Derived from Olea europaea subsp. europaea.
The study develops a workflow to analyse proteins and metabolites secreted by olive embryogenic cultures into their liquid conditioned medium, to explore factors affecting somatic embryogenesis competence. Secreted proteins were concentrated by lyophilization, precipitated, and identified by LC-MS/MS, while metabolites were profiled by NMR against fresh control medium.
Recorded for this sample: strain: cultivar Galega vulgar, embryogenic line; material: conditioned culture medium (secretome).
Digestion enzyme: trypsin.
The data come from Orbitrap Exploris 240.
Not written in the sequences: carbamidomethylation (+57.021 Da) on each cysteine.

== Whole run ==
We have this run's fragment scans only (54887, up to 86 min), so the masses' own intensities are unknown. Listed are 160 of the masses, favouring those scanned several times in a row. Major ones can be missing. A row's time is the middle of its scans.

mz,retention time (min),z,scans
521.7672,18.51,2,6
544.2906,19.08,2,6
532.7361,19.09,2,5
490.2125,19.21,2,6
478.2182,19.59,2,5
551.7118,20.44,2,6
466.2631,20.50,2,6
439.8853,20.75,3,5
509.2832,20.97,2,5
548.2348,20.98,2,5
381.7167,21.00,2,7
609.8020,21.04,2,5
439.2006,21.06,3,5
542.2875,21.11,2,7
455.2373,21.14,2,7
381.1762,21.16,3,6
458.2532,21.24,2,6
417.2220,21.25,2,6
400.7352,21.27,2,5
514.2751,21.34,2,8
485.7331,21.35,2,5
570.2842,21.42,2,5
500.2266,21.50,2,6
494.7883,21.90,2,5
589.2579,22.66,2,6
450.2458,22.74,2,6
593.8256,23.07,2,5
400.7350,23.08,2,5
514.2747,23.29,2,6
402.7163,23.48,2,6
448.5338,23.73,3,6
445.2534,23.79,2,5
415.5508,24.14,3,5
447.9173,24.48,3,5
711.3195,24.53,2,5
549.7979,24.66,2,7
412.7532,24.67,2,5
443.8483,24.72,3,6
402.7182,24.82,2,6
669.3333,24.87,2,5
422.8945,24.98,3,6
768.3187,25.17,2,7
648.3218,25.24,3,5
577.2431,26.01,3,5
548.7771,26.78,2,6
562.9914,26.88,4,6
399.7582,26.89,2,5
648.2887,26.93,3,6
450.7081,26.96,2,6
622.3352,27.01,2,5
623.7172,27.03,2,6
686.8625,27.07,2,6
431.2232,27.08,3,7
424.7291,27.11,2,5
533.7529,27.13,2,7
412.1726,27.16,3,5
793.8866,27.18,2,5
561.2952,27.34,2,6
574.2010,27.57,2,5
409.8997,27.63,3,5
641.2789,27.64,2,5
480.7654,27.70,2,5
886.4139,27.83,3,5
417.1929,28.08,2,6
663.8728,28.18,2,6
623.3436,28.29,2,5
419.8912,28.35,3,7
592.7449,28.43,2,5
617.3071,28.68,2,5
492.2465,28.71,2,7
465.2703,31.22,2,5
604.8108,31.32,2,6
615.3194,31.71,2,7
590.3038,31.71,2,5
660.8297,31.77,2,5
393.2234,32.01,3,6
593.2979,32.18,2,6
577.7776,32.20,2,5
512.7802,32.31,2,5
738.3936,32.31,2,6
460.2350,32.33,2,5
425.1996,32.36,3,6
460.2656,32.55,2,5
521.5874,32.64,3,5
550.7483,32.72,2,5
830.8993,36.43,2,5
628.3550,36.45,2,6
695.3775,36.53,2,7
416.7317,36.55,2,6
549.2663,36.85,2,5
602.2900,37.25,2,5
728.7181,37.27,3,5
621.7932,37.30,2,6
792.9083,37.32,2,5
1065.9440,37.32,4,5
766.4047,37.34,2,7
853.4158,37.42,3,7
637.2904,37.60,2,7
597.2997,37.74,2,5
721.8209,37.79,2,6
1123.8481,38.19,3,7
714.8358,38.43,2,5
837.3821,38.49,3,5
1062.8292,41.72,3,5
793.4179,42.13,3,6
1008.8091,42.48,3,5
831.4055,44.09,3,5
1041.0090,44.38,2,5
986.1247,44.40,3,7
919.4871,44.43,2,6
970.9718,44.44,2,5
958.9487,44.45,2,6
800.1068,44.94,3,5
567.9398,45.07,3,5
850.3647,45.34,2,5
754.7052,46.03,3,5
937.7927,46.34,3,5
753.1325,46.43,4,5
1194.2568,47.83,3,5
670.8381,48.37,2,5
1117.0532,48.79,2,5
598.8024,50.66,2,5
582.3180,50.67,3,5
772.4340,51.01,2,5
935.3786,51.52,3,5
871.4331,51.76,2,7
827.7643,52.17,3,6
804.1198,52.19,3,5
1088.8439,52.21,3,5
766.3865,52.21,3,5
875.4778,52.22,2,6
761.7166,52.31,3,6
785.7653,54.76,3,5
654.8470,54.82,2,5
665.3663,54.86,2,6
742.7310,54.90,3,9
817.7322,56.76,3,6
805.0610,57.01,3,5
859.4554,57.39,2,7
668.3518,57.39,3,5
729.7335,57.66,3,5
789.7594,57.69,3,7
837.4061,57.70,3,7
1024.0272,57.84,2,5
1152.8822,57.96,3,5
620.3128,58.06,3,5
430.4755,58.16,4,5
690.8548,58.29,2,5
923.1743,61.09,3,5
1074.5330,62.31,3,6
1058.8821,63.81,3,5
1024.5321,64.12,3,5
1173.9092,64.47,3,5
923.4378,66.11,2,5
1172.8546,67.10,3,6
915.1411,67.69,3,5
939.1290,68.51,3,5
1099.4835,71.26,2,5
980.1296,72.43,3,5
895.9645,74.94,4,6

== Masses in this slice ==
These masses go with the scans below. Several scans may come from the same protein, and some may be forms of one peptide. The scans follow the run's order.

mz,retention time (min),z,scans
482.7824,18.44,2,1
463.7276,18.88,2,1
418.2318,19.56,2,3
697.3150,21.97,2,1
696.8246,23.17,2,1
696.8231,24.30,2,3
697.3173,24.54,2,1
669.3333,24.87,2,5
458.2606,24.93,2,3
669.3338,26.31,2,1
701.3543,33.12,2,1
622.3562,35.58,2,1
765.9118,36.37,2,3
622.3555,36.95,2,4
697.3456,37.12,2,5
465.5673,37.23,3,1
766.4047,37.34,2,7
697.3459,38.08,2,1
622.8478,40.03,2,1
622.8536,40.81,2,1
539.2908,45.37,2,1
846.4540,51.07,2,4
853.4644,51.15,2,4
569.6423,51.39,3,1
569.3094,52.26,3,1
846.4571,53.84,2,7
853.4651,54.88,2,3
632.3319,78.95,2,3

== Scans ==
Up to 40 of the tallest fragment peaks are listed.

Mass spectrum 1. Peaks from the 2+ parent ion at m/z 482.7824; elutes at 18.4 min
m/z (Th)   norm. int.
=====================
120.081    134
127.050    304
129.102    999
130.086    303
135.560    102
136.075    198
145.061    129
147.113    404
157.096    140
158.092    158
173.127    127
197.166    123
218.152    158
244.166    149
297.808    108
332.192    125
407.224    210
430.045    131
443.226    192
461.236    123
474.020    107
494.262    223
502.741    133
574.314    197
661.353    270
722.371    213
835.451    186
Proposed peptide: KLVESPYK with an M+1 precursor - 99%
Ion assignments: y1 at 147.11 | y3 at 407.22 | y4 at 494.26 | y6 at 722.37 | y7 at 835.45 | y1-H2O at 129.10 | y1-NH3 at 130.09 | Imm-Y at 136.08

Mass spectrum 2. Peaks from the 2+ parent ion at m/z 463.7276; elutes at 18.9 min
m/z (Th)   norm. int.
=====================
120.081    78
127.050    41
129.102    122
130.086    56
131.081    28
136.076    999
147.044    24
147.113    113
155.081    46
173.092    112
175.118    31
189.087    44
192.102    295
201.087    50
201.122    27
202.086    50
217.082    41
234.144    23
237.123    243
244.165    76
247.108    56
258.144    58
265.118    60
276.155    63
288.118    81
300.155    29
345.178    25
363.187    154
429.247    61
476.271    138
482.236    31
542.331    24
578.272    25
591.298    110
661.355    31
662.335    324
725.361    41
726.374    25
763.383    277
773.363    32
Proposed peptide: YTADLSEK - 99%
Ion assignments: y1 at 147.11 | y2 at 276.16 | y3 at 363.19 | y4 at 476.27 | y5 at 591.30 | y6 at 662.34 | y7 at 763.38 | b2 at 265.12 | y1-H2O at 129.10 | y1-NH3 at 130.09 | y2-H2O at 258.14 | y3-H2O at 345.18 | b2-H2O at 247.11 | a2 at 237.12 | internal TA-H2O at 155.08 | internal TA at 173.09 | internal SE-CO at 189.09 | internal LS at 201.12 | internal SE at 217.08 | internal TAD at 288.12 | internal ADL at 300.16 | Imm-Y at 136.08

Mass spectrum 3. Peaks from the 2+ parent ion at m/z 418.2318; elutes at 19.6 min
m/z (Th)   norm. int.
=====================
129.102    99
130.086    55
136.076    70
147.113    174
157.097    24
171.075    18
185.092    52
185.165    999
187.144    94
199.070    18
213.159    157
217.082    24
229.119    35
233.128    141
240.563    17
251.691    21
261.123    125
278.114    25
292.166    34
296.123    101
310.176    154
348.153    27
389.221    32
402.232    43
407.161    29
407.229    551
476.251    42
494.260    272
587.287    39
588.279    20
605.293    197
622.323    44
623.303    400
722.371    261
Proposed peptide: LVESPYK - 99%
Ion assignments: y1 at 147.11 | y2 at 310.18 | y3 at 407.23 | y4 at 494.26 | y5 at 623.30 | y6 at 722.37 | b2 at 213.16 | y1-H2O at 129.10 | y1-NH3 at 130.09 | y2-H2O at 292.17 | y3-H2O at 389.22 | y4-H2O at 476.25 | y5-H2O at 605.29 | a2 at 185.17 | internal SP-CO at 157.10 | internal SP at 185.09 | internal ES-H2O at 199.07 | internal ES at 217.08 | internal VE at 229.12 | internal PY-CO at 233.13 | internal PY at 261.12 | internal SPY at 348.15 | Imm-Y at 136.08

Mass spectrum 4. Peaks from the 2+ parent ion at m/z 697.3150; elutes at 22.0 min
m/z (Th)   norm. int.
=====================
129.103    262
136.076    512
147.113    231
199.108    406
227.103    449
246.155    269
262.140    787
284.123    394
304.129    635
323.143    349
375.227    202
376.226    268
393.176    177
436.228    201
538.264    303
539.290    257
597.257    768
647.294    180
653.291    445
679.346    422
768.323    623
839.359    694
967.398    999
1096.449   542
Proposed peptide: LSPEGAAN(deam)DYEAR - 99%
Ion assignments: y2 at 246.16 | y4 at 538.26 | y5 at 653.29 | y6 at 768.32 | y7 at 839.36 | y9 at 967.40 | y10 at 1096.45 | y11²⁺ at 597.26 | internal PE-CO at 199.11 | internal PE at 227.10 | internal PEG at 284.12 | Imm-Y at 136.08

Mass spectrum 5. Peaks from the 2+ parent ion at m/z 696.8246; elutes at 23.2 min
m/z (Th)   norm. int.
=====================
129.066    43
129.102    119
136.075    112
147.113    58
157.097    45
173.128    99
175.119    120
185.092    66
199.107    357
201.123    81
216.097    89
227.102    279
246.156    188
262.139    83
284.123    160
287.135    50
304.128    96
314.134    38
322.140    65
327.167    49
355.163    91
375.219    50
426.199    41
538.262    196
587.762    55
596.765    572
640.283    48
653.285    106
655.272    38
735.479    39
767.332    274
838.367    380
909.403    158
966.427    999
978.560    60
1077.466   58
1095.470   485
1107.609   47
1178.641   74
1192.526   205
Against scan 4, this peptide measures about 0.98 Da lighter. The peaks in common include that scan's y2, y4 and y5. Shifted by that mass, divided by the ion's charge: scan 4's y6 to 767.33, y7 to 838.37, y9 to 966.43, y10 to 1095.47, y11²⁺ to 596.77.
Proposed peptide: LSPEGAANDYEAR - 99%
Ion assignments: y1 at 175.12 | y2 at 246.16 | y4 at 538.26 | y5 at 653.29 | y6 at 767.33 | y7 at 838.37 | y8 at 909.40 | y9 at 966.43 | y10 at 1095.47 | y11 at 1192.53 | y11²⁺ at 596.77 | y12²⁺ at 640.28 | b2 at 201.12 | y10-H2O at 1077.47 | y11-H2O²⁺ at 587.76 | a2 at 173.13 | internal GA at 129.07 | internal SP-CO at 157.10 | internal SP at 185.09 | internal PE-CO at 199.11 | internal PE at 227.10 | internal PEG at 284.12 | internal SPE at 314.13 | internal PEGA at 355.16 | internal PEGAA at 426.20 | Imm-Y at 136.08

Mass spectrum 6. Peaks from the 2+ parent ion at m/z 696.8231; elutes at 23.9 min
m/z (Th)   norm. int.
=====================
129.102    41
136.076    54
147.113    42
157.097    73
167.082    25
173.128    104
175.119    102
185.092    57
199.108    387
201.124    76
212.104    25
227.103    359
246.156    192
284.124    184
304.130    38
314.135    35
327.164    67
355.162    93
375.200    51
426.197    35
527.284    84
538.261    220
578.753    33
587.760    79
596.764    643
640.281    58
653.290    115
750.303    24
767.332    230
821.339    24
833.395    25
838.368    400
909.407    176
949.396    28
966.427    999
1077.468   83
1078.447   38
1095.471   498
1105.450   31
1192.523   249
Same precursor as scan 5. Recurring here: that scan's y6, y7, y8, y9, y10, y11, y11²⁺ and y12²⁺.
Proposed peptide: LSPEGAANDYEAR - 99%
Ion assignments: y1 at 175.12 | y2 at 246.16 | y3 at 375.20 | y4 at 538.26 | y5 at 653.29 | y6 at 767.33 | y7 at 838.37 | y8 at 909.41 | y9 at 966.43 | y10 at 1095.47 | y11 at 1192.52 | y11²⁺ at 596.76 | y12²⁺ at 640.28 | b2 at 201.12 | y6-NH3 at 750.30 | y7-NH3 at 821.34 | y9-NH3 at 949.40 | y10-H2O at 1077.47 | y10-NH3 at 1078.45 | y11-H2O²⁺ at 587.76 | a2 at 173.13 | internal SP-CO at 157.10 | internal SP-H2O at 167.08 | internal SP at 185.09 | internal PE-CO at 199.11 | internal PE at 227.10 | internal PEG at 284.12 | internal SPE at 314.14 | internal PEGA at 355.16 | internal PEGAA at 426.20 | Imm-Y at 136.08

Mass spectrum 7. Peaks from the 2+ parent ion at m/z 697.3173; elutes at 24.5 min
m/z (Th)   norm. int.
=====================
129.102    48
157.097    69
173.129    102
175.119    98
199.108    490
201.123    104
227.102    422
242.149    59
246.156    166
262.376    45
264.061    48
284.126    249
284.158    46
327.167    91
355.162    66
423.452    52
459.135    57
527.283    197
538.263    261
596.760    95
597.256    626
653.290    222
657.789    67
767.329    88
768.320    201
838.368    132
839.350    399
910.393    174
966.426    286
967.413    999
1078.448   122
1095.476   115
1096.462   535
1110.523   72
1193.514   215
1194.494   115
The same precursor as scan 4, but 3 min later. The peaks in common include scan 4's y2, y4, y5, y6, y7, y9, y10 and y11²⁺.
Proposed peptide: LSPEGAAN(deam)DYEAR - 98%
Ion assignments: y1 at 175.12 | y2 at 246.16 | y4 at 538.26 | y5 at 653.29 | y6 at 768.32 | y7 at 839.35 | y8 at 910.39 | y9 at 967.41 | y10 at 1096.46 | y11 at 1193.51 | y11²⁺ at 597.26 | b2 at 201.12 | y10-H2O at 1078.45 | b9-H2O at 838.37 | a2 at 173.13 | internal PE-CO at 199.11 | internal PE at 227.10 | internal PEG at 284.13 | internal PEGA at 355.16

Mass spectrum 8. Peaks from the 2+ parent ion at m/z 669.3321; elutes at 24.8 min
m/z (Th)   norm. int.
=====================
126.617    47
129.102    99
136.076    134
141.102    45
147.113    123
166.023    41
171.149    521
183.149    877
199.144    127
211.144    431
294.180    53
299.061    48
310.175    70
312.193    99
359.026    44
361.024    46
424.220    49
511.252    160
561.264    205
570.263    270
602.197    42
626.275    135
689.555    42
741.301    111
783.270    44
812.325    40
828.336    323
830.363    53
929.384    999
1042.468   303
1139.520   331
Proposed peptide: VVPLTSDDSNYK - 99%
Ion assignments: y1 at 147.11 | y2 at 310.18 | y3 at 424.22 | y4 at 511.25 | y5 at 626.28 | y6 at 741.30 | y7 at 828.34 | y8 at 929.38 | y9 at 1042.47 | y10 at 1139.52 | y10²⁺ at 570.26 | b2 at 199.14 | y1-H2O at 129.10 | y10-H2O²⁺ at 561.26 | a2 at 171.15 | internal PL-CO at 183.15 | internal PL at 211.14 | internal PLT-H2O at 294.18 | internal PLT at 312.19 | Imm-Y at 136.08

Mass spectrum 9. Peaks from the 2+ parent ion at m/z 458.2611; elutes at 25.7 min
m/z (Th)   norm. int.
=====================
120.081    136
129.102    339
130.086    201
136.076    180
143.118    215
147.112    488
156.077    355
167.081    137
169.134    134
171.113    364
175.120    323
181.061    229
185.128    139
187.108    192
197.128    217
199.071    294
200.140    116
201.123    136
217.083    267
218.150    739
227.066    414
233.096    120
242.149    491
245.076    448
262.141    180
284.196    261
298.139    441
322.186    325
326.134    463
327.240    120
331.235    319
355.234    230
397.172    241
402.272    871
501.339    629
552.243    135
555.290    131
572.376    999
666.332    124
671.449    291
Proposed peptide: EDVAVALAK - 99%
Ion assignments: y1 at 147.11 | y2 at 218.15 | y3 at 331.24 | y4 at 402.27 | y5 at 501.34 | y6 at 572.38 | y7 at 671.45 | b2 at 245.08 | y1-H2O at 129.10 | y1-NH3 at 130.09 | y2-H2O at 200.14 | y2-NH3 at 201.12 | b2-H2O at 227.07 | b3-H2O at 326.13 | b4-H2O at 397.17 | a2 at 217.08 | internal VA-CO at 143.12 | internal VA at 171.11 | internal AL at 185.13 | internal AVA at 242.15 | internal VAL at 284.20 | internal AVAL at 355.23

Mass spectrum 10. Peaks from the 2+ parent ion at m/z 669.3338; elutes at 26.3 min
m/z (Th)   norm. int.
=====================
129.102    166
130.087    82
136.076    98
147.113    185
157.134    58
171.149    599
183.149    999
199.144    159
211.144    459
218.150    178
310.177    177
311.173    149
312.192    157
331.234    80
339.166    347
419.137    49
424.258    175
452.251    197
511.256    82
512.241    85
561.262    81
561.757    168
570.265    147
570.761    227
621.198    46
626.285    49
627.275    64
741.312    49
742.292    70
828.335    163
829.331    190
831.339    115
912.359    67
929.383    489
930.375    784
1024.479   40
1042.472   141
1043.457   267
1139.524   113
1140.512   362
Same precursor as scan 8, but 2 min later. Recurring here: scan 8's y4, y5, y6, y7, y8, y9, y10 and y10²⁺.
Proposed peptide: VVPLTSDDSNYK - 99%
Ion assignments: y1 at 147.11 | y2 at 310.18 | y4 at 511.26 | y5 at 626.29 | y6 at 741.31 | y7 at 828.34 | y8 at 929.38 | y9 at 1042.47 | y10 at 1139.52 | y10²⁺ at 570.27 | b2 at 199.14 | y1-H2O at 129.10 | y1-NH3 at 130.09 | y8-NH3 at 912.36 | y10-H2O²⁺ at 561.26 | y10-NH3²⁺ at 561.76 | a2 at 171.15 | internal PLT at 312.19 | Imm-Y at 136.08

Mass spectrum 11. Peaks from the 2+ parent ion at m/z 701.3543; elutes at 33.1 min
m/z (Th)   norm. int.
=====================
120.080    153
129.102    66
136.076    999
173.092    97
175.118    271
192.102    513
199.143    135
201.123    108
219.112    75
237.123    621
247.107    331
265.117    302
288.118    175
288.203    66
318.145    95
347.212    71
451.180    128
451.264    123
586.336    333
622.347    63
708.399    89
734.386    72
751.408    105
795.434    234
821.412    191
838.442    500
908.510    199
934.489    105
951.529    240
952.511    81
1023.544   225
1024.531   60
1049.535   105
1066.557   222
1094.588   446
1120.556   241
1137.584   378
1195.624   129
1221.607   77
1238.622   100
Relative to scan 2, the neutral mass is about 475.25 Da heavier. Recurring here: that scan's b2. Shifted by that mass: scan 2's y2 to 751.41 (y5 here), y3 to 838.44 (y6 here), y4 to 951.53 (y7 here), y5 to 1066.56 (y8 here), y6 to 1137.58 (y9 here).
Proposed peptide: YTADLSEK(carb)YIR - 90%
Ion assignments: y1 at 175.12 | y2 at 288.20 | y3 at 451.26 | y5 at 751.41 | y6 at 838.44 | y7 at 951.53 | y8 at 1066.56 | y9 at 1137.58 | y10 at 1238.62 | b2 at 265.12 | b4 at 451.18 | y5-NH3 at 734.39 | y6-NH3 at 821.41 | y7-NH3 at 934.49 | y9-NH3 at 1120.56 | y10-NH3 at 1221.61 | b2-H2O at 247.11 | b3-H2O at 318.15 | a2 at 237.12 | internal TA at 173.09 | internal LS at 201.12 | internal TAD at 288.12 | Imm-Y at 136.08

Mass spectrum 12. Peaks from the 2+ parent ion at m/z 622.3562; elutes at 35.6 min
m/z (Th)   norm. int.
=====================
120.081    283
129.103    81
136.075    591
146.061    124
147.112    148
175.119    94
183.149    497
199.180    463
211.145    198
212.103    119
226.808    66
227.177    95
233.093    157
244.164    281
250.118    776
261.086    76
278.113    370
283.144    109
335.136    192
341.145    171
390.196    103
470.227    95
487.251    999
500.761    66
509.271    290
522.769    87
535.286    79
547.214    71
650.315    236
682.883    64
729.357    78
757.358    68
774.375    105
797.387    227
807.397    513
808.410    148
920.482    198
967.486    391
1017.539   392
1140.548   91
Proposed peptide: IIPLSNASGFPK - 99%
Ion assignments: y1 at 147.11 | y2 at 244.16 | y5 at 535.29 | y8 at 807.40 | y9 at 920.48 | y10 at 1017.54 | y10²⁺ at 509.27 | b2 at 227.18 | y1-H2O at 129.10 | y10-NH3²⁺ at 500.76 | a2 at 199.18 | Imm-F at 120.08
Further peaks fit a co-eluting peptide: NYGLFYPNEK, charge 2, m/z 622.80; its peaks: b2 at 278.11 | b3 at 335.14 | y3 at 390.20 | y4 at 487.25 | y5 at 650.32 | y8 at 967.49

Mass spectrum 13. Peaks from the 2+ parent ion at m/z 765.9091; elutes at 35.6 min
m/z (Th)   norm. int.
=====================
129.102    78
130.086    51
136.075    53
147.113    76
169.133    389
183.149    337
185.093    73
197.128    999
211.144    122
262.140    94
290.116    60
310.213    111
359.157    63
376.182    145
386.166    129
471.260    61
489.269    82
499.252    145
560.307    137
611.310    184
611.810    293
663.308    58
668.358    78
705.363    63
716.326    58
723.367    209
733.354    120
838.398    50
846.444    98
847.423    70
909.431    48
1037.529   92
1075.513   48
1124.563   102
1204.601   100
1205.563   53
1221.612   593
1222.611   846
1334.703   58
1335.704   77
Proposed peptide: VPIPSSNIYAINDK - 99%
Ion assignments: y1 at 147.11 | y2 at 262.14 | y3 at 376.18 | y4 at 489.27 | y5 at 560.31 | y6 at 723.37 | y9 at 1037.53 | y10 at 1124.56 | y11 at 1221.61 | y11²⁺ at 611.31 | y12 at 1334.70 | b2 at 197.13 | b3 at 310.21 | y1-H2O at 129.10 | y1-NH3 at 130.09 | y3-NH3 at 359.16 | y4-H2O at 471.26 | y6-H2O at 705.36 | y11-NH3 at 1204.60 | a2 at 169.13 | internal PI-CO at 183.15 | internal PS at 185.09 | internal PI at 211.14 | internal PSSN at 386.17 | internal PSSNI at 499.25 | Imm-Y at 136.08 | y11 isotope at 1222.61 | y12 isotope at 1335.70

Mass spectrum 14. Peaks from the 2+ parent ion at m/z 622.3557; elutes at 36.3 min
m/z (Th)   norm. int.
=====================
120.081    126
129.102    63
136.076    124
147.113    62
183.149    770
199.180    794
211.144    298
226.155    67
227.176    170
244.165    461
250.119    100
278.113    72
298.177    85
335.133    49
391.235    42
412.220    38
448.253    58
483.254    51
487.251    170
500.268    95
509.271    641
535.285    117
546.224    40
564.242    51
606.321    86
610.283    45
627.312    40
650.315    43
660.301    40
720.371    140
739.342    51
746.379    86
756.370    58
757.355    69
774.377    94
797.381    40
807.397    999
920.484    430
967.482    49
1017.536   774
Same precursor as scan 12. Shared peaks include that scan's b2, y1, y2, y5, y8, y9, y10 and y10²⁺.
Proposed peptide: IIPLSNASGFPK - 99%
Ion assignments: y1 at 147.11 | y2 at 244.17 | y3 at 391.24 | y4 at 448.25 | y5 at 535.29 | y6 at 606.32 | y7 at 720.37 | y8 at 807.40 | y9 at 920.48 | y10 at 1017.54 | y10²⁺ at 509.27 | b2 at 227.18 | y1-H2O at 129.10 | y2-H2O at 226.16 | y10-H2O²⁺ at 500.27 | a2 at 199.18 | internal IP-CO at 183.15 | internal IP at 211.14 | internal PLS at 298.18 | internal PLSN at 412.22 | internal PLSNA at 483.25 | Imm-F at 120.08

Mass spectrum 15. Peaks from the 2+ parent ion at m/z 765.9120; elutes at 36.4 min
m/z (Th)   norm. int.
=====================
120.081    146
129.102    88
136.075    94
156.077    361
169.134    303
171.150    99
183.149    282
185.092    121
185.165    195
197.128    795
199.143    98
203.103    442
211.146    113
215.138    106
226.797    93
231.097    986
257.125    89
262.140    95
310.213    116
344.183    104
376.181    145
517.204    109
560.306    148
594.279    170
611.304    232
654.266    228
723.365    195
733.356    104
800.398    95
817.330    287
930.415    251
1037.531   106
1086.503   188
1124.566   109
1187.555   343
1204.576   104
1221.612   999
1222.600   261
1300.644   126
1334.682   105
The same precursor as scan 13. Recurring here: scan 13's y3, y5, y6, y9, y10, y11, y11²⁺ and y12.
Proposed peptide: VPIPSSNIYAINDK - 99%
Ion assignments: y2 at 262.14 | y3 at 376.18 | y5 at 560.31 | y6 at 723.37 | y9 at 1037.53 | y10 at 1124.57 | y11 at 1221.61 | y11²⁺ at 611.30 | y12 at 1334.68 | b2 at 197.13 | b3 at 310.21 | y1-H2O at 129.10 | y11-NH3 at 1204.58 | a2 at 169.13 | Imm-Y at 136.08

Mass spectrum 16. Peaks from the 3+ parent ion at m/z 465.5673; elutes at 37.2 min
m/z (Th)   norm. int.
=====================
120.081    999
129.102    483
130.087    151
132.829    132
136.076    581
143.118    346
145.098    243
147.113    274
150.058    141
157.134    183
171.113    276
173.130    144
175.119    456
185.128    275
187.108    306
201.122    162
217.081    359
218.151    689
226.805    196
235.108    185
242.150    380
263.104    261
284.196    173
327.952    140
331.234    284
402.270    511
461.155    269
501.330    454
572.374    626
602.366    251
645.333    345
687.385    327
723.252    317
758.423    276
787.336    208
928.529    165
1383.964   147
Proposed peptide: FDSEEDVAVALAK with an M+1 precursor - 99%
Ion assignments: y1 at 147.11 | y2 at 218.15 | y3 at 331.23 | y4 at 402.27 | y5 at 501.33 | y6 at 572.37 | b2 at 263.10 | b6 at 723.25 | y1-H2O at 129.10 | y1-NH3 at 130.09 | y2-NH3 at 201.12 | a2 at 235.11 | internal VA-CO at 143.12 | internal AL-CO at 157.13 | internal VA at 171.11 | internal AL at 185.13 | internal SE at 217.08 | internal AVA at 242.15 | internal VAL at 284.20 | Imm-F at 120.08

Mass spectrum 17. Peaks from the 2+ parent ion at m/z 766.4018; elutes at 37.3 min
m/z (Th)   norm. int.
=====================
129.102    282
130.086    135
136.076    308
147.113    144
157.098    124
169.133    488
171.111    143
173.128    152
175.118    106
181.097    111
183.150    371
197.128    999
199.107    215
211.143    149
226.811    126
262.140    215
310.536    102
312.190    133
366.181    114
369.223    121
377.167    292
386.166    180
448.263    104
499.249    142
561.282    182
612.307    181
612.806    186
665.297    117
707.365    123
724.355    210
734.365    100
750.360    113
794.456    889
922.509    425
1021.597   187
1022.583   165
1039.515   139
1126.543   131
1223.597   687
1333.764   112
Compared with scan 15, the neutral mass is about 0.98 Da heavier. Recurring here: that scan's b2 and y2. Shifted by that mass: scan 15's y3 to 377.17, y6 to 724.36.
Proposed peptide: VPIPSSNIYAIN(deam)DK - 85%
Ion assignments: y1 at 147.11 | y2 at 262.14 | y3 at 377.17 | y6 at 724.36 | b2 at 197.13 | y1-H2O at 129.10 | y1-NH3 at 130.09 | a2 at 169.13 | internal PSSN at 386.17 | internal PSSNI at 499.25 | Imm-Y at 136.08

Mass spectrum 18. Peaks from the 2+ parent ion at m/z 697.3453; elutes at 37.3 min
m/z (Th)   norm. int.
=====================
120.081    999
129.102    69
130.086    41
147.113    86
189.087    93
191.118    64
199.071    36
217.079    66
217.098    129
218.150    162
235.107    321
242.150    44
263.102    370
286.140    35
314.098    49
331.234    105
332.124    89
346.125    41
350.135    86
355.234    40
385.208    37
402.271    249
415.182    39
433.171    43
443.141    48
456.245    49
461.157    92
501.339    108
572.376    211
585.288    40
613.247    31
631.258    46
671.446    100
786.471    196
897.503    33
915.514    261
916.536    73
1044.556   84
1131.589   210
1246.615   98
Compared with scan 9, this peptide measures about 478.17 Da heavier. Recurring here: that scan's y1, y2, y3, y4, y5, y6 and y7.
Proposed peptide: FDSEEDVAVALAK - 99%
Ion assignments: y1 at 147.11 | y2 at 218.15 | y3 at 331.23 | y4 at 402.27 | y5 at 501.34 | y6 at 572.38 | y7 at 671.45 | y8 at 786.47 | y9 at 915.51 | y10 at 1044.56 | y11 at 1131.59 | y12 at 1246.62 | b2 at 263.10 | b3 at 350.14 | y1-H2O at 129.10 | y1-NH3 at 130.09 | y9-H2O at 897.50 | b3-H2O at 332.12 | a2 at 235.11 | internal AVA at 242.15 | internal DVA at 286.14 | internal SEE at 346.13 | internal AVAL at 355.23 | internal DVAV at 385.21 | internal EDVA at 415.18 | Imm-F at 120.08

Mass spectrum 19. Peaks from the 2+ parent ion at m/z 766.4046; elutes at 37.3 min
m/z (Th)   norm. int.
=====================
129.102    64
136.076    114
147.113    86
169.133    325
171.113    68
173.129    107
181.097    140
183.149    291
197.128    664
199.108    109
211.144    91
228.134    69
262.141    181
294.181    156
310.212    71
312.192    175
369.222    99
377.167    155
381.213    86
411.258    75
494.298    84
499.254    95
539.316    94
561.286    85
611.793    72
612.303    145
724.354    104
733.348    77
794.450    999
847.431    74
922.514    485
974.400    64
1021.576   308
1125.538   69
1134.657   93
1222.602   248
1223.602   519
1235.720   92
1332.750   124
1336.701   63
The same precursor as scan 17 and at about the same time. The peaks in common include scan 17's b2, y1, y2, y3 and y6.
Proposed peptide: VPIPSSNIYAIN(deam)DK - 99%
Ion assignments: y1 at 147.11 | y2 at 262.14 | y3 at 377.17 | y5 at 561.29 | y6 at 724.35 | y10 at 1125.54 | y11 at 1222.60 | y11²⁺ at 611.79 | b2 at 197.13 | b3 at 310.21 | b5 at 494.30 | y1-H2O at 129.10 | a2 at 169.13 | internal PSSNI at 499.25 | Imm-Y at 136.08

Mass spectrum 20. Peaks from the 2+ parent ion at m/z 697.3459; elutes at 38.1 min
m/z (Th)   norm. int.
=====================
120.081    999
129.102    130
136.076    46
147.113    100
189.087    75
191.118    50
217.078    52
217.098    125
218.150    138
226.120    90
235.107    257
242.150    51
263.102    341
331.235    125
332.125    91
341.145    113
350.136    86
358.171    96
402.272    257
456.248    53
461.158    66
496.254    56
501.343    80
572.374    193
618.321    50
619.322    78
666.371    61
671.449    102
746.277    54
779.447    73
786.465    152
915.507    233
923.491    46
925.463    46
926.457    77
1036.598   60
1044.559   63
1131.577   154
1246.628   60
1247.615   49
Same precursor as scan 18. Shared peaks include that scan's y5, y6, y7, y8, y9, y10, y11 and y12.
Proposed peptide: FDSEEDVAVALAK - 99%
Ion assignments: y1 at 147.11 | y2 at 218.15 | y3 at 331.24 | y4 at 402.27 | y5 at 501.34 | y6 at 572.37 | y7 at 671.45 | y8 at 786.47 | y9 at 915.51 | y10 at 1044.56 | y11 at 1131.58 | y12 at 1246.63 | b2 at 263.10 | b3 at 350.14 | y1-H2O at 129.10 | b3-H2O at 332.13 | b4-H2O at 461.16 | a2 at 235.11 | internal AVA at 242.15 | Imm-F at 120.08

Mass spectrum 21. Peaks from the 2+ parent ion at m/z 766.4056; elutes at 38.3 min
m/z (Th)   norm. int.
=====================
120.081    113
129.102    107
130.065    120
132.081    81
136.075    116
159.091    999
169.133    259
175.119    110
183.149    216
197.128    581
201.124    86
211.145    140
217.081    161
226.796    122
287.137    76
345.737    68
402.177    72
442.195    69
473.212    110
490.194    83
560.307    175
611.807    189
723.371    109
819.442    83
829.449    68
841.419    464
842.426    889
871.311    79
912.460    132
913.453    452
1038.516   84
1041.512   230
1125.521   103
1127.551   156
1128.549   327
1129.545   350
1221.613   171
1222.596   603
The same precursor as scan 19. A modification may sit on another residue here, which would move the fragments between the two sites. Shared peaks include that scan's b2, y10, y11 and y11²⁺.
Proposed peptide: VPIPSSN(deam)IYAINDK - 85%
Ion assignments: y5 at 560.31 | y6 at 723.37 | y9 at 1038.52 | y10 at 1125.52 | y11 at 1222.60 | y11²⁺ at 611.81 | b2 at 197.13 | y1-H2O at 129.10 | a2 at 169.13 | Imm-Y at 136.08

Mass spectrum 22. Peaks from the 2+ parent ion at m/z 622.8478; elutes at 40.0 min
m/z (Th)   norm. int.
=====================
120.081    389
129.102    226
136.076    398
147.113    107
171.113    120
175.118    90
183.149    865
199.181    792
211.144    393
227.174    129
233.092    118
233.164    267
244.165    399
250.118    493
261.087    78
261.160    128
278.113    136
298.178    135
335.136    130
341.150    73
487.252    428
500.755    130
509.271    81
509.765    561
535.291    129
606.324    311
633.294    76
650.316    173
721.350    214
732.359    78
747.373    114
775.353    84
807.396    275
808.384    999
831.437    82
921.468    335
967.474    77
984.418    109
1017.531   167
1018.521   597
Against scan 12, this peptide measures about 0.98 Da heavier. The peaks in common include scan 12's b2, y1, y2 and y5. Shifted by that mass, divided by the ion's charge: scan 12's y8 to 808.38, y9 to 921.47, y10 to 1018.52, y10²⁺ to 509.77.
Proposed peptide: IIPLSN(deam)ASGFPK - 99%
Ion assignments: y1 at 147.11 | y2 at 244.17 | y5 at 535.29 | y6 at 606.32 | y7 at 721.35 | y8 at 808.38 | y9 at 921.47 | y10 at 1018.52 | y10²⁺ at 509.77 | b2 at 227.17 | y1-H2O at 129.10 | y10-H2O²⁺ at 500.76 | a2 at 199.18 | internal IP-CO at 183.15 | internal IP at 211.14 | internal PLS at 298.18 | Imm-F at 120.08

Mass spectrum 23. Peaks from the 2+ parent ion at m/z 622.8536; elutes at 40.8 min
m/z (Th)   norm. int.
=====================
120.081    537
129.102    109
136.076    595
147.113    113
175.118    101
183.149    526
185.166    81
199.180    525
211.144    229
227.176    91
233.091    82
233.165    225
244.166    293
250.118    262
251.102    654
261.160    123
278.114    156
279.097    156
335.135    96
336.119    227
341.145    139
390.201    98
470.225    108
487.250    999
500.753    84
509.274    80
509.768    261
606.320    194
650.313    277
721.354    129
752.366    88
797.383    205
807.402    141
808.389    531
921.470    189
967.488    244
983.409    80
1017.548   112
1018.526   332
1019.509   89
The same precursor as scan 22. Shared peaks include that scan's y1, y2, y6, y7, y8, y9, y10 and y10²⁺.
Proposed peptide: IIPLSN(deam)ASGFPK - 98%
Ion assignments: y1 at 147.11 | y2 at 244.17 | y6 at 606.32 | y7 at 721.35 | y8 at 808.39 | y9 at 921.47 | y10 at 1018.53 | y10²⁺ at 509.77 | b2 at 227.18 | y1-H2O at 129.10 | y10-H2O²⁺ at 500.75 | a2 at 199.18 | Imm-F at 120.08

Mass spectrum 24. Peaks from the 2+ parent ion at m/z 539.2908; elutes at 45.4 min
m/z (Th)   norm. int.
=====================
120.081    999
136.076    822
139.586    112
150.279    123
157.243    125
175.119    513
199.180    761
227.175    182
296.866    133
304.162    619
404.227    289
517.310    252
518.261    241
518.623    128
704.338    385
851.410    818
Proposed peptide: LIFWVDER - 99%
Ion assignments: y1 at 175.12 | y2 at 304.16 | y4 at 518.26 | y5 at 704.34 | y6 at 851.41 | b2 at 227.18 | a2 at 199.18 | Imm-F at 120.08

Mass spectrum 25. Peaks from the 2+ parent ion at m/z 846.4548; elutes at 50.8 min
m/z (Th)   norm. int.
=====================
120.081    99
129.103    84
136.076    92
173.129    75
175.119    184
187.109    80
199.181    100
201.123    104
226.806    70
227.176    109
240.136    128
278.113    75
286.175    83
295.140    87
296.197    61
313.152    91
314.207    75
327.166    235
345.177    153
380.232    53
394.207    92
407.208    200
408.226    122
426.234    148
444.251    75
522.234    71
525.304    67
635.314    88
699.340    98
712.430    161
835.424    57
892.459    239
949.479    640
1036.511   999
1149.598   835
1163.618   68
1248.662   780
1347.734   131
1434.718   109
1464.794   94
Proposed peptide: GSISVVLSGGSLIDTMR - 99%
Ion assignments: y1 at 175.12 | y3 at 407.21 | y4 at 522.23 | y5 at 635.31 | y8 at 892.46 | y9 at 949.48 | y10 at 1036.51 | y11 at 1149.60 | y12 at 1248.66 | y13 at 1347.73 | b4 at 345.18 | b5 at 444.25 | b3-H2O at 240.14 | b4-H2O at 327.17 | b5-H2O at 426.23 | b6-H2O at 525.30 | internal SI-CO at 173.13 | internal SV at 187.11 | internal LI-CO at 199.18 | internal SI at 201.12 | internal LI at 227.18 | internal SVV at 286.18 | internal SLI-H2O at 296.20 | internal SLI at 314.21

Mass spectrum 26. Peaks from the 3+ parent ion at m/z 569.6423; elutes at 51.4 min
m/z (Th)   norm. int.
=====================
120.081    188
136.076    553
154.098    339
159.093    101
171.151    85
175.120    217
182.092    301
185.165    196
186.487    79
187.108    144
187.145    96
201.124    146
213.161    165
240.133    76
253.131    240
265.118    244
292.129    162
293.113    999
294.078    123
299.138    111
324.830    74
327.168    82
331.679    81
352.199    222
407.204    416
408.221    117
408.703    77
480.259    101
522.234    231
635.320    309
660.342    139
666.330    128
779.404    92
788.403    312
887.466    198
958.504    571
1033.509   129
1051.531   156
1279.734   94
Proposed peptide: GSISVVLSGGTLIDTMR with an M+1 precursor - 90%
Ion assignments: y1 at 175.12 | y3 at 407.20 | y4 at 522.23 | y5 at 635.32 | b11 at 958.50 | y10-NH3 at 1033.51 | b3-H2O at 240.13 | b4-H2O at 327.17

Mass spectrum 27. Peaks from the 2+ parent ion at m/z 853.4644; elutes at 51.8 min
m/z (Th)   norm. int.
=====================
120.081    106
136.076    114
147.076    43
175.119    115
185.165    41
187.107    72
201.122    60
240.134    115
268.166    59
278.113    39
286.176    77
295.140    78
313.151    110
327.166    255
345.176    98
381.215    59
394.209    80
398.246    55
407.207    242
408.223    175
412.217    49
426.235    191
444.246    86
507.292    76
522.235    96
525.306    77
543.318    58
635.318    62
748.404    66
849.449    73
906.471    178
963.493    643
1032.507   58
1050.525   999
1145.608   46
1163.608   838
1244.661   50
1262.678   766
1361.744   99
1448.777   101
Proposed peptide: GSISVVLSGGTLIDTMR - 99%
Ion assignments: y1 at 175.12 | y3 at 407.21 | y4 at 522.24 | y5 at 635.32 | y6 at 748.40 | y7 at 849.45 | y8 at 906.47 | y9 at 963.49 | y10 at 1050.53 | y11 at 1163.61 | y12 at 1262.68 | y13 at 1361.74 | y14 at 1448.78 | b4 at 345.18 | b5 at 444.25 | b6 at 543.32 | y10-H2O at 1032.51 | y11-H2O at 1145.61 | y12-H2O at 1244.66 | b3-H2O at 240.13 | b4-H2O at 327.17 | b5-H2O at 426.24 | b6-H2O at 525.31 | internal SV at 187.11 | internal SI at 201.12 | internal SVV-H2O at 268.17 | internal SVV at 286.18

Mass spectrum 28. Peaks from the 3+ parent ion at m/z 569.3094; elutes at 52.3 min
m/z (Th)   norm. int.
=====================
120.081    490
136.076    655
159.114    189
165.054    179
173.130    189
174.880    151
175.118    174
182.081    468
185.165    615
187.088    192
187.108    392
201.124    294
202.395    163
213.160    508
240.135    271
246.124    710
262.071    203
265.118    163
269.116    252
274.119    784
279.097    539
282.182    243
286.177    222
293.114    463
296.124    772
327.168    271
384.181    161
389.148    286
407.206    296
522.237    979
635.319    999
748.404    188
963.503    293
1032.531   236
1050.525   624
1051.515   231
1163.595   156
The same neutral mass as scan 27, at another charge and at about the same time. The peaks in common include that scan's y1, y3, y4, y5, y6, y9, y10 and y11.
Proposed peptide: GSISVVLSGGTLIDTMR - 99%
Ion assignments: y1 at 175.12 | y3 at 407.21 | y4 at 522.24 | y5 at 635.32 | y6 at 748.40 | y9 at 963.50 | y10 at 1050.53 | y11 at 1163.60 | y10-H2O at 1032.53 | b3-H2O at 240.14 | b4-H2O at 327.17 | internal SVV at 286.18

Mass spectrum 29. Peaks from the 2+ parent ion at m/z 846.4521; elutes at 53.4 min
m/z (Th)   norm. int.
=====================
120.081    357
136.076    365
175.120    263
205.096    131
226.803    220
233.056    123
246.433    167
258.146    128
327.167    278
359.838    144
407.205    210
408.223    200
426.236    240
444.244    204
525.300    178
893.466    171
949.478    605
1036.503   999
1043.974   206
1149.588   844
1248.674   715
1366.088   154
The same precursor as scan 25, but 3 min later. The peaks in common include scan 25's b5, y1, y3, y9, y10, y11 and y12.
Proposed peptide: GSISVVLSGGSLIDTMR - 90%
Ion assignments: y1 at 175.12 | y3 at 407.21 | y9 at 949.48 | y10 at 1036.50 | y11 at 1149.59 | y12 at 1248.67 | b3 at 258.15 | b5 at 444.24 | b4-H2O at 327.17 | b5-H2O at 426.24 | b6-H2O at 525.30

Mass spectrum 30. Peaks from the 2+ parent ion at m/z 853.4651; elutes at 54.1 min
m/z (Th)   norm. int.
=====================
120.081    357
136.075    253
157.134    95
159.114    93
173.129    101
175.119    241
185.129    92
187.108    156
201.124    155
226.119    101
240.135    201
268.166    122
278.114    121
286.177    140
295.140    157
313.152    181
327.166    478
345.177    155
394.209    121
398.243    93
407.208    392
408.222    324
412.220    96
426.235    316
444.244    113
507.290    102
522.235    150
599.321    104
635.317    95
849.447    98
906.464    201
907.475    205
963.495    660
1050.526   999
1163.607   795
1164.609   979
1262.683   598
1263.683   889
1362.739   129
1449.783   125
Same precursor as scan 27, but 2 min later. Recurring here: scan 27's y4, y5, y7, y8, y9, y10, y11 and y12.
Proposed peptide: GSISVVLSGGTLIDTMR - 99%
Ion assignments: y1 at 175.12 | y3 at 407.21 | y4 at 522.24 | y5 at 635.32 | y7 at 849.45 | y8 at 906.46 | y9 at 963.50 | y10 at 1050.53 | y11 at 1163.61 | y12 at 1262.68 | b4 at 345.18 | b5 at 444.24 | b3-H2O at 240.14 | b4-H2O at 327.17 | b5-H2O at 426.24 | internal SV-CO at 159.11 | internal SI-CO at 173.13 | internal SV at 187.11 | internal SI at 201.12 | internal SVV-H2O at 268.17 | internal SVV at 286.18 | y8 isotope at 907.48 | y11 isotope at 1164.61 | y12 isotope at 1263.68

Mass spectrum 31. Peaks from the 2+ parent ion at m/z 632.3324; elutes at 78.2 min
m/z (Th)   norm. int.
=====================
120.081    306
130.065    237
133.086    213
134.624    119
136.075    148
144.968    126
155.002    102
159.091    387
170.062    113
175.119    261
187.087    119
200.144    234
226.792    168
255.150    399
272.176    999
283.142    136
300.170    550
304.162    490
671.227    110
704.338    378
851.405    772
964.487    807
Against scan 24, this peptide measures about 186.08 Da heavier. The peaks in common include scan 24's y1, y2, y5 and y6.
Proposed peptide: WLIFWVDER - 99%
Ion assignments: y1 at 175.12 | y2 at 304.16 | y5 at 704.34 | y6 at 851.41 | y7 at 964.49 | b2 at 300.17 | a2 at 272.18 | Imm-F at 120.08 | Imm-W at 159.09

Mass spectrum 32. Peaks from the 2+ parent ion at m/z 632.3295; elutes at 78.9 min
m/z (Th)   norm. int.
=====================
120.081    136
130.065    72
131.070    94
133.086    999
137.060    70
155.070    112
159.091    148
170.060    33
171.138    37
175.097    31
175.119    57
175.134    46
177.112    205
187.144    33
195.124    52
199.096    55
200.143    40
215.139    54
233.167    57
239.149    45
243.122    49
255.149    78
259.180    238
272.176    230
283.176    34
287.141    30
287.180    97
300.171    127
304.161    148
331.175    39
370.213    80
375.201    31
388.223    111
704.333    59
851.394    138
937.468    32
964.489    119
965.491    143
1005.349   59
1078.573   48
Same precursor as scan 31. Shared peaks include that scan's b2, y1, y2, y5, y6 and y7.
Proposed peptide: WLIFWVDER - 99%
Ion assignments: y1 at 175.12 | y2 at 304.16 | y5 at 704.33 | y6 at 851.39 | y7 at 964.49 | b2 at 300.17 | a2 at 272.18 | Imm-F at 120.08 | Imm-W at 159.09 | y7 isotope at 965.49

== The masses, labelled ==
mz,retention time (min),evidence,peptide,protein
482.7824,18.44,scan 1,KLVESPYK with an M+1 precursor,Probable 6-phosphogluconolactonase (A0A8S0UHM9)
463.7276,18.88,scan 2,YTADLSEK,Probable 6-phosphogluconolactonase (A0A8S0UHM9)
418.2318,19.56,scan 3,LVESPYK,Probable 6-phosphogluconolactonase (A0A8S0UHM9)
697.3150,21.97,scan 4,LSPEGAAN(deam)DYEAR,Probable 6-phosphogluconolactonase (A0A8S0UHM9)
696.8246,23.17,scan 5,LSPEGAANDYEAR,Probable 6-phosphogluconolactonase (A0A8S0UHM9)
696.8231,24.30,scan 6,LSPEGAANDYEAR,Probable 6-phosphogluconolactonase (A0A8S0UHM9)
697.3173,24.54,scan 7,LSPEGAAN(deam)DYEAR,Probable 6-phosphogluconolactonase (A0A8S0UHM9)
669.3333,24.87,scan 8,VVPLTSDDSNYK,Probable 6-phosphogluconolactonase (A0A8S0UHM9)
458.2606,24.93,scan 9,EDVAVALAK,Probable 6-phosphogluconolactonase (A0A8S0UHM9)
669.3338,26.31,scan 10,VVPLTSDDSNYK,Probable 6-phosphogluconolactonase (A0A8S0UHM9)
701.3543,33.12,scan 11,YTADLSEK(carb)YIR,Probable 6-phosphogluconolactonase (A0A8S0UHM9)
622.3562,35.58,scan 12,IIPLSNASGFPK,Probable 6-phosphogluconolactonase (A0A8S0UHM9)
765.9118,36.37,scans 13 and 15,VPIPSSNIYAINDK,Probable 6-phosphogluconolactonase (A0A8S0UHM9)
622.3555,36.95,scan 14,IIPLSNASGFPK,Probable 6-phosphogluconolactonase (A0A8S0UHM9)
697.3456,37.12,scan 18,FDSEEDVAVALAK,Probable 6-phosphogluconolactonase (A0A8S0UHM9)
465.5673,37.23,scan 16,FDSEEDVAVALAK with an M+1 precursor,Probable 6-phosphogluconolactonase (A0A8S0UHM9)
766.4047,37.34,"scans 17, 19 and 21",VPIPSSNIYAIN(deam)DK,Probable 6-phosphogluconolactonase (A0A8S0UHM9)
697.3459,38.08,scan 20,FDSEEDVAVALAK,Probable 6-phosphogluconolactonase (A0A8S0UHM9)
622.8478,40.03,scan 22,IIPLSN(deam)ASGFPK,Probable 6-phosphogluconolactonase (A0A8S0UHM9)
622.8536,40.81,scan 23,IIPLSN(deam)ASGFPK,Probable 6-phosphogluconolactonase (A0A8S0UHM9)
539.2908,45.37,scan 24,LIFWVDER,Probable 6-phosphogluconolactonase (A0A8S0UHM9)
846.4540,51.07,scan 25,GSISVVLSGGSLIDTMR,Probable 6-phosphogluconolactonase (A0A8S0UHM9)
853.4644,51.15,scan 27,GSISVVLSGGTLIDTMR,a variant or close relative of Probable 6-phosphogluconolactonase (A0A8S0UHM9)
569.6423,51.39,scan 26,GSISVVLSGGTLIDTMR with an M+1 precursor,a variant or close relative of Probable 6-phosphogluconolactonase (A0A8S0UHM9)
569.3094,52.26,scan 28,GSISVVLSGGTLIDTMR,a variant or close relative of Probable 6-phosphogluconolactonase (A0A8S0UHM9)
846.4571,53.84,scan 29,GSISVVLSGGSLIDTMR,Probable 6-phosphogluconolactonase (A0A8S0UHM9)
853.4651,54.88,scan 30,GSISVVLSGGTLIDTMR,a variant or close relative of Probable 6-phosphogluconolactonase (A0A8S0UHM9)
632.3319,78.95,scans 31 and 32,WLIFWVDER,Probable 6-phosphogluconolactonase (A0A8S0UHM9)

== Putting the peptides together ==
- Scans 1, 2, 3, 4, 5, 6, 7, 8, 9, 10, 11, 12, 13, 14, 15, 16, 17, 18, 19, 20, 21, 22, 23, 24, 25, 26, 27, 28, 29, 30, 31 and 32: 14 peptides of Probable 6-phosphogluconolactonase (OLEA9_A106183, A0A8S0UHM9) or of its close relatives.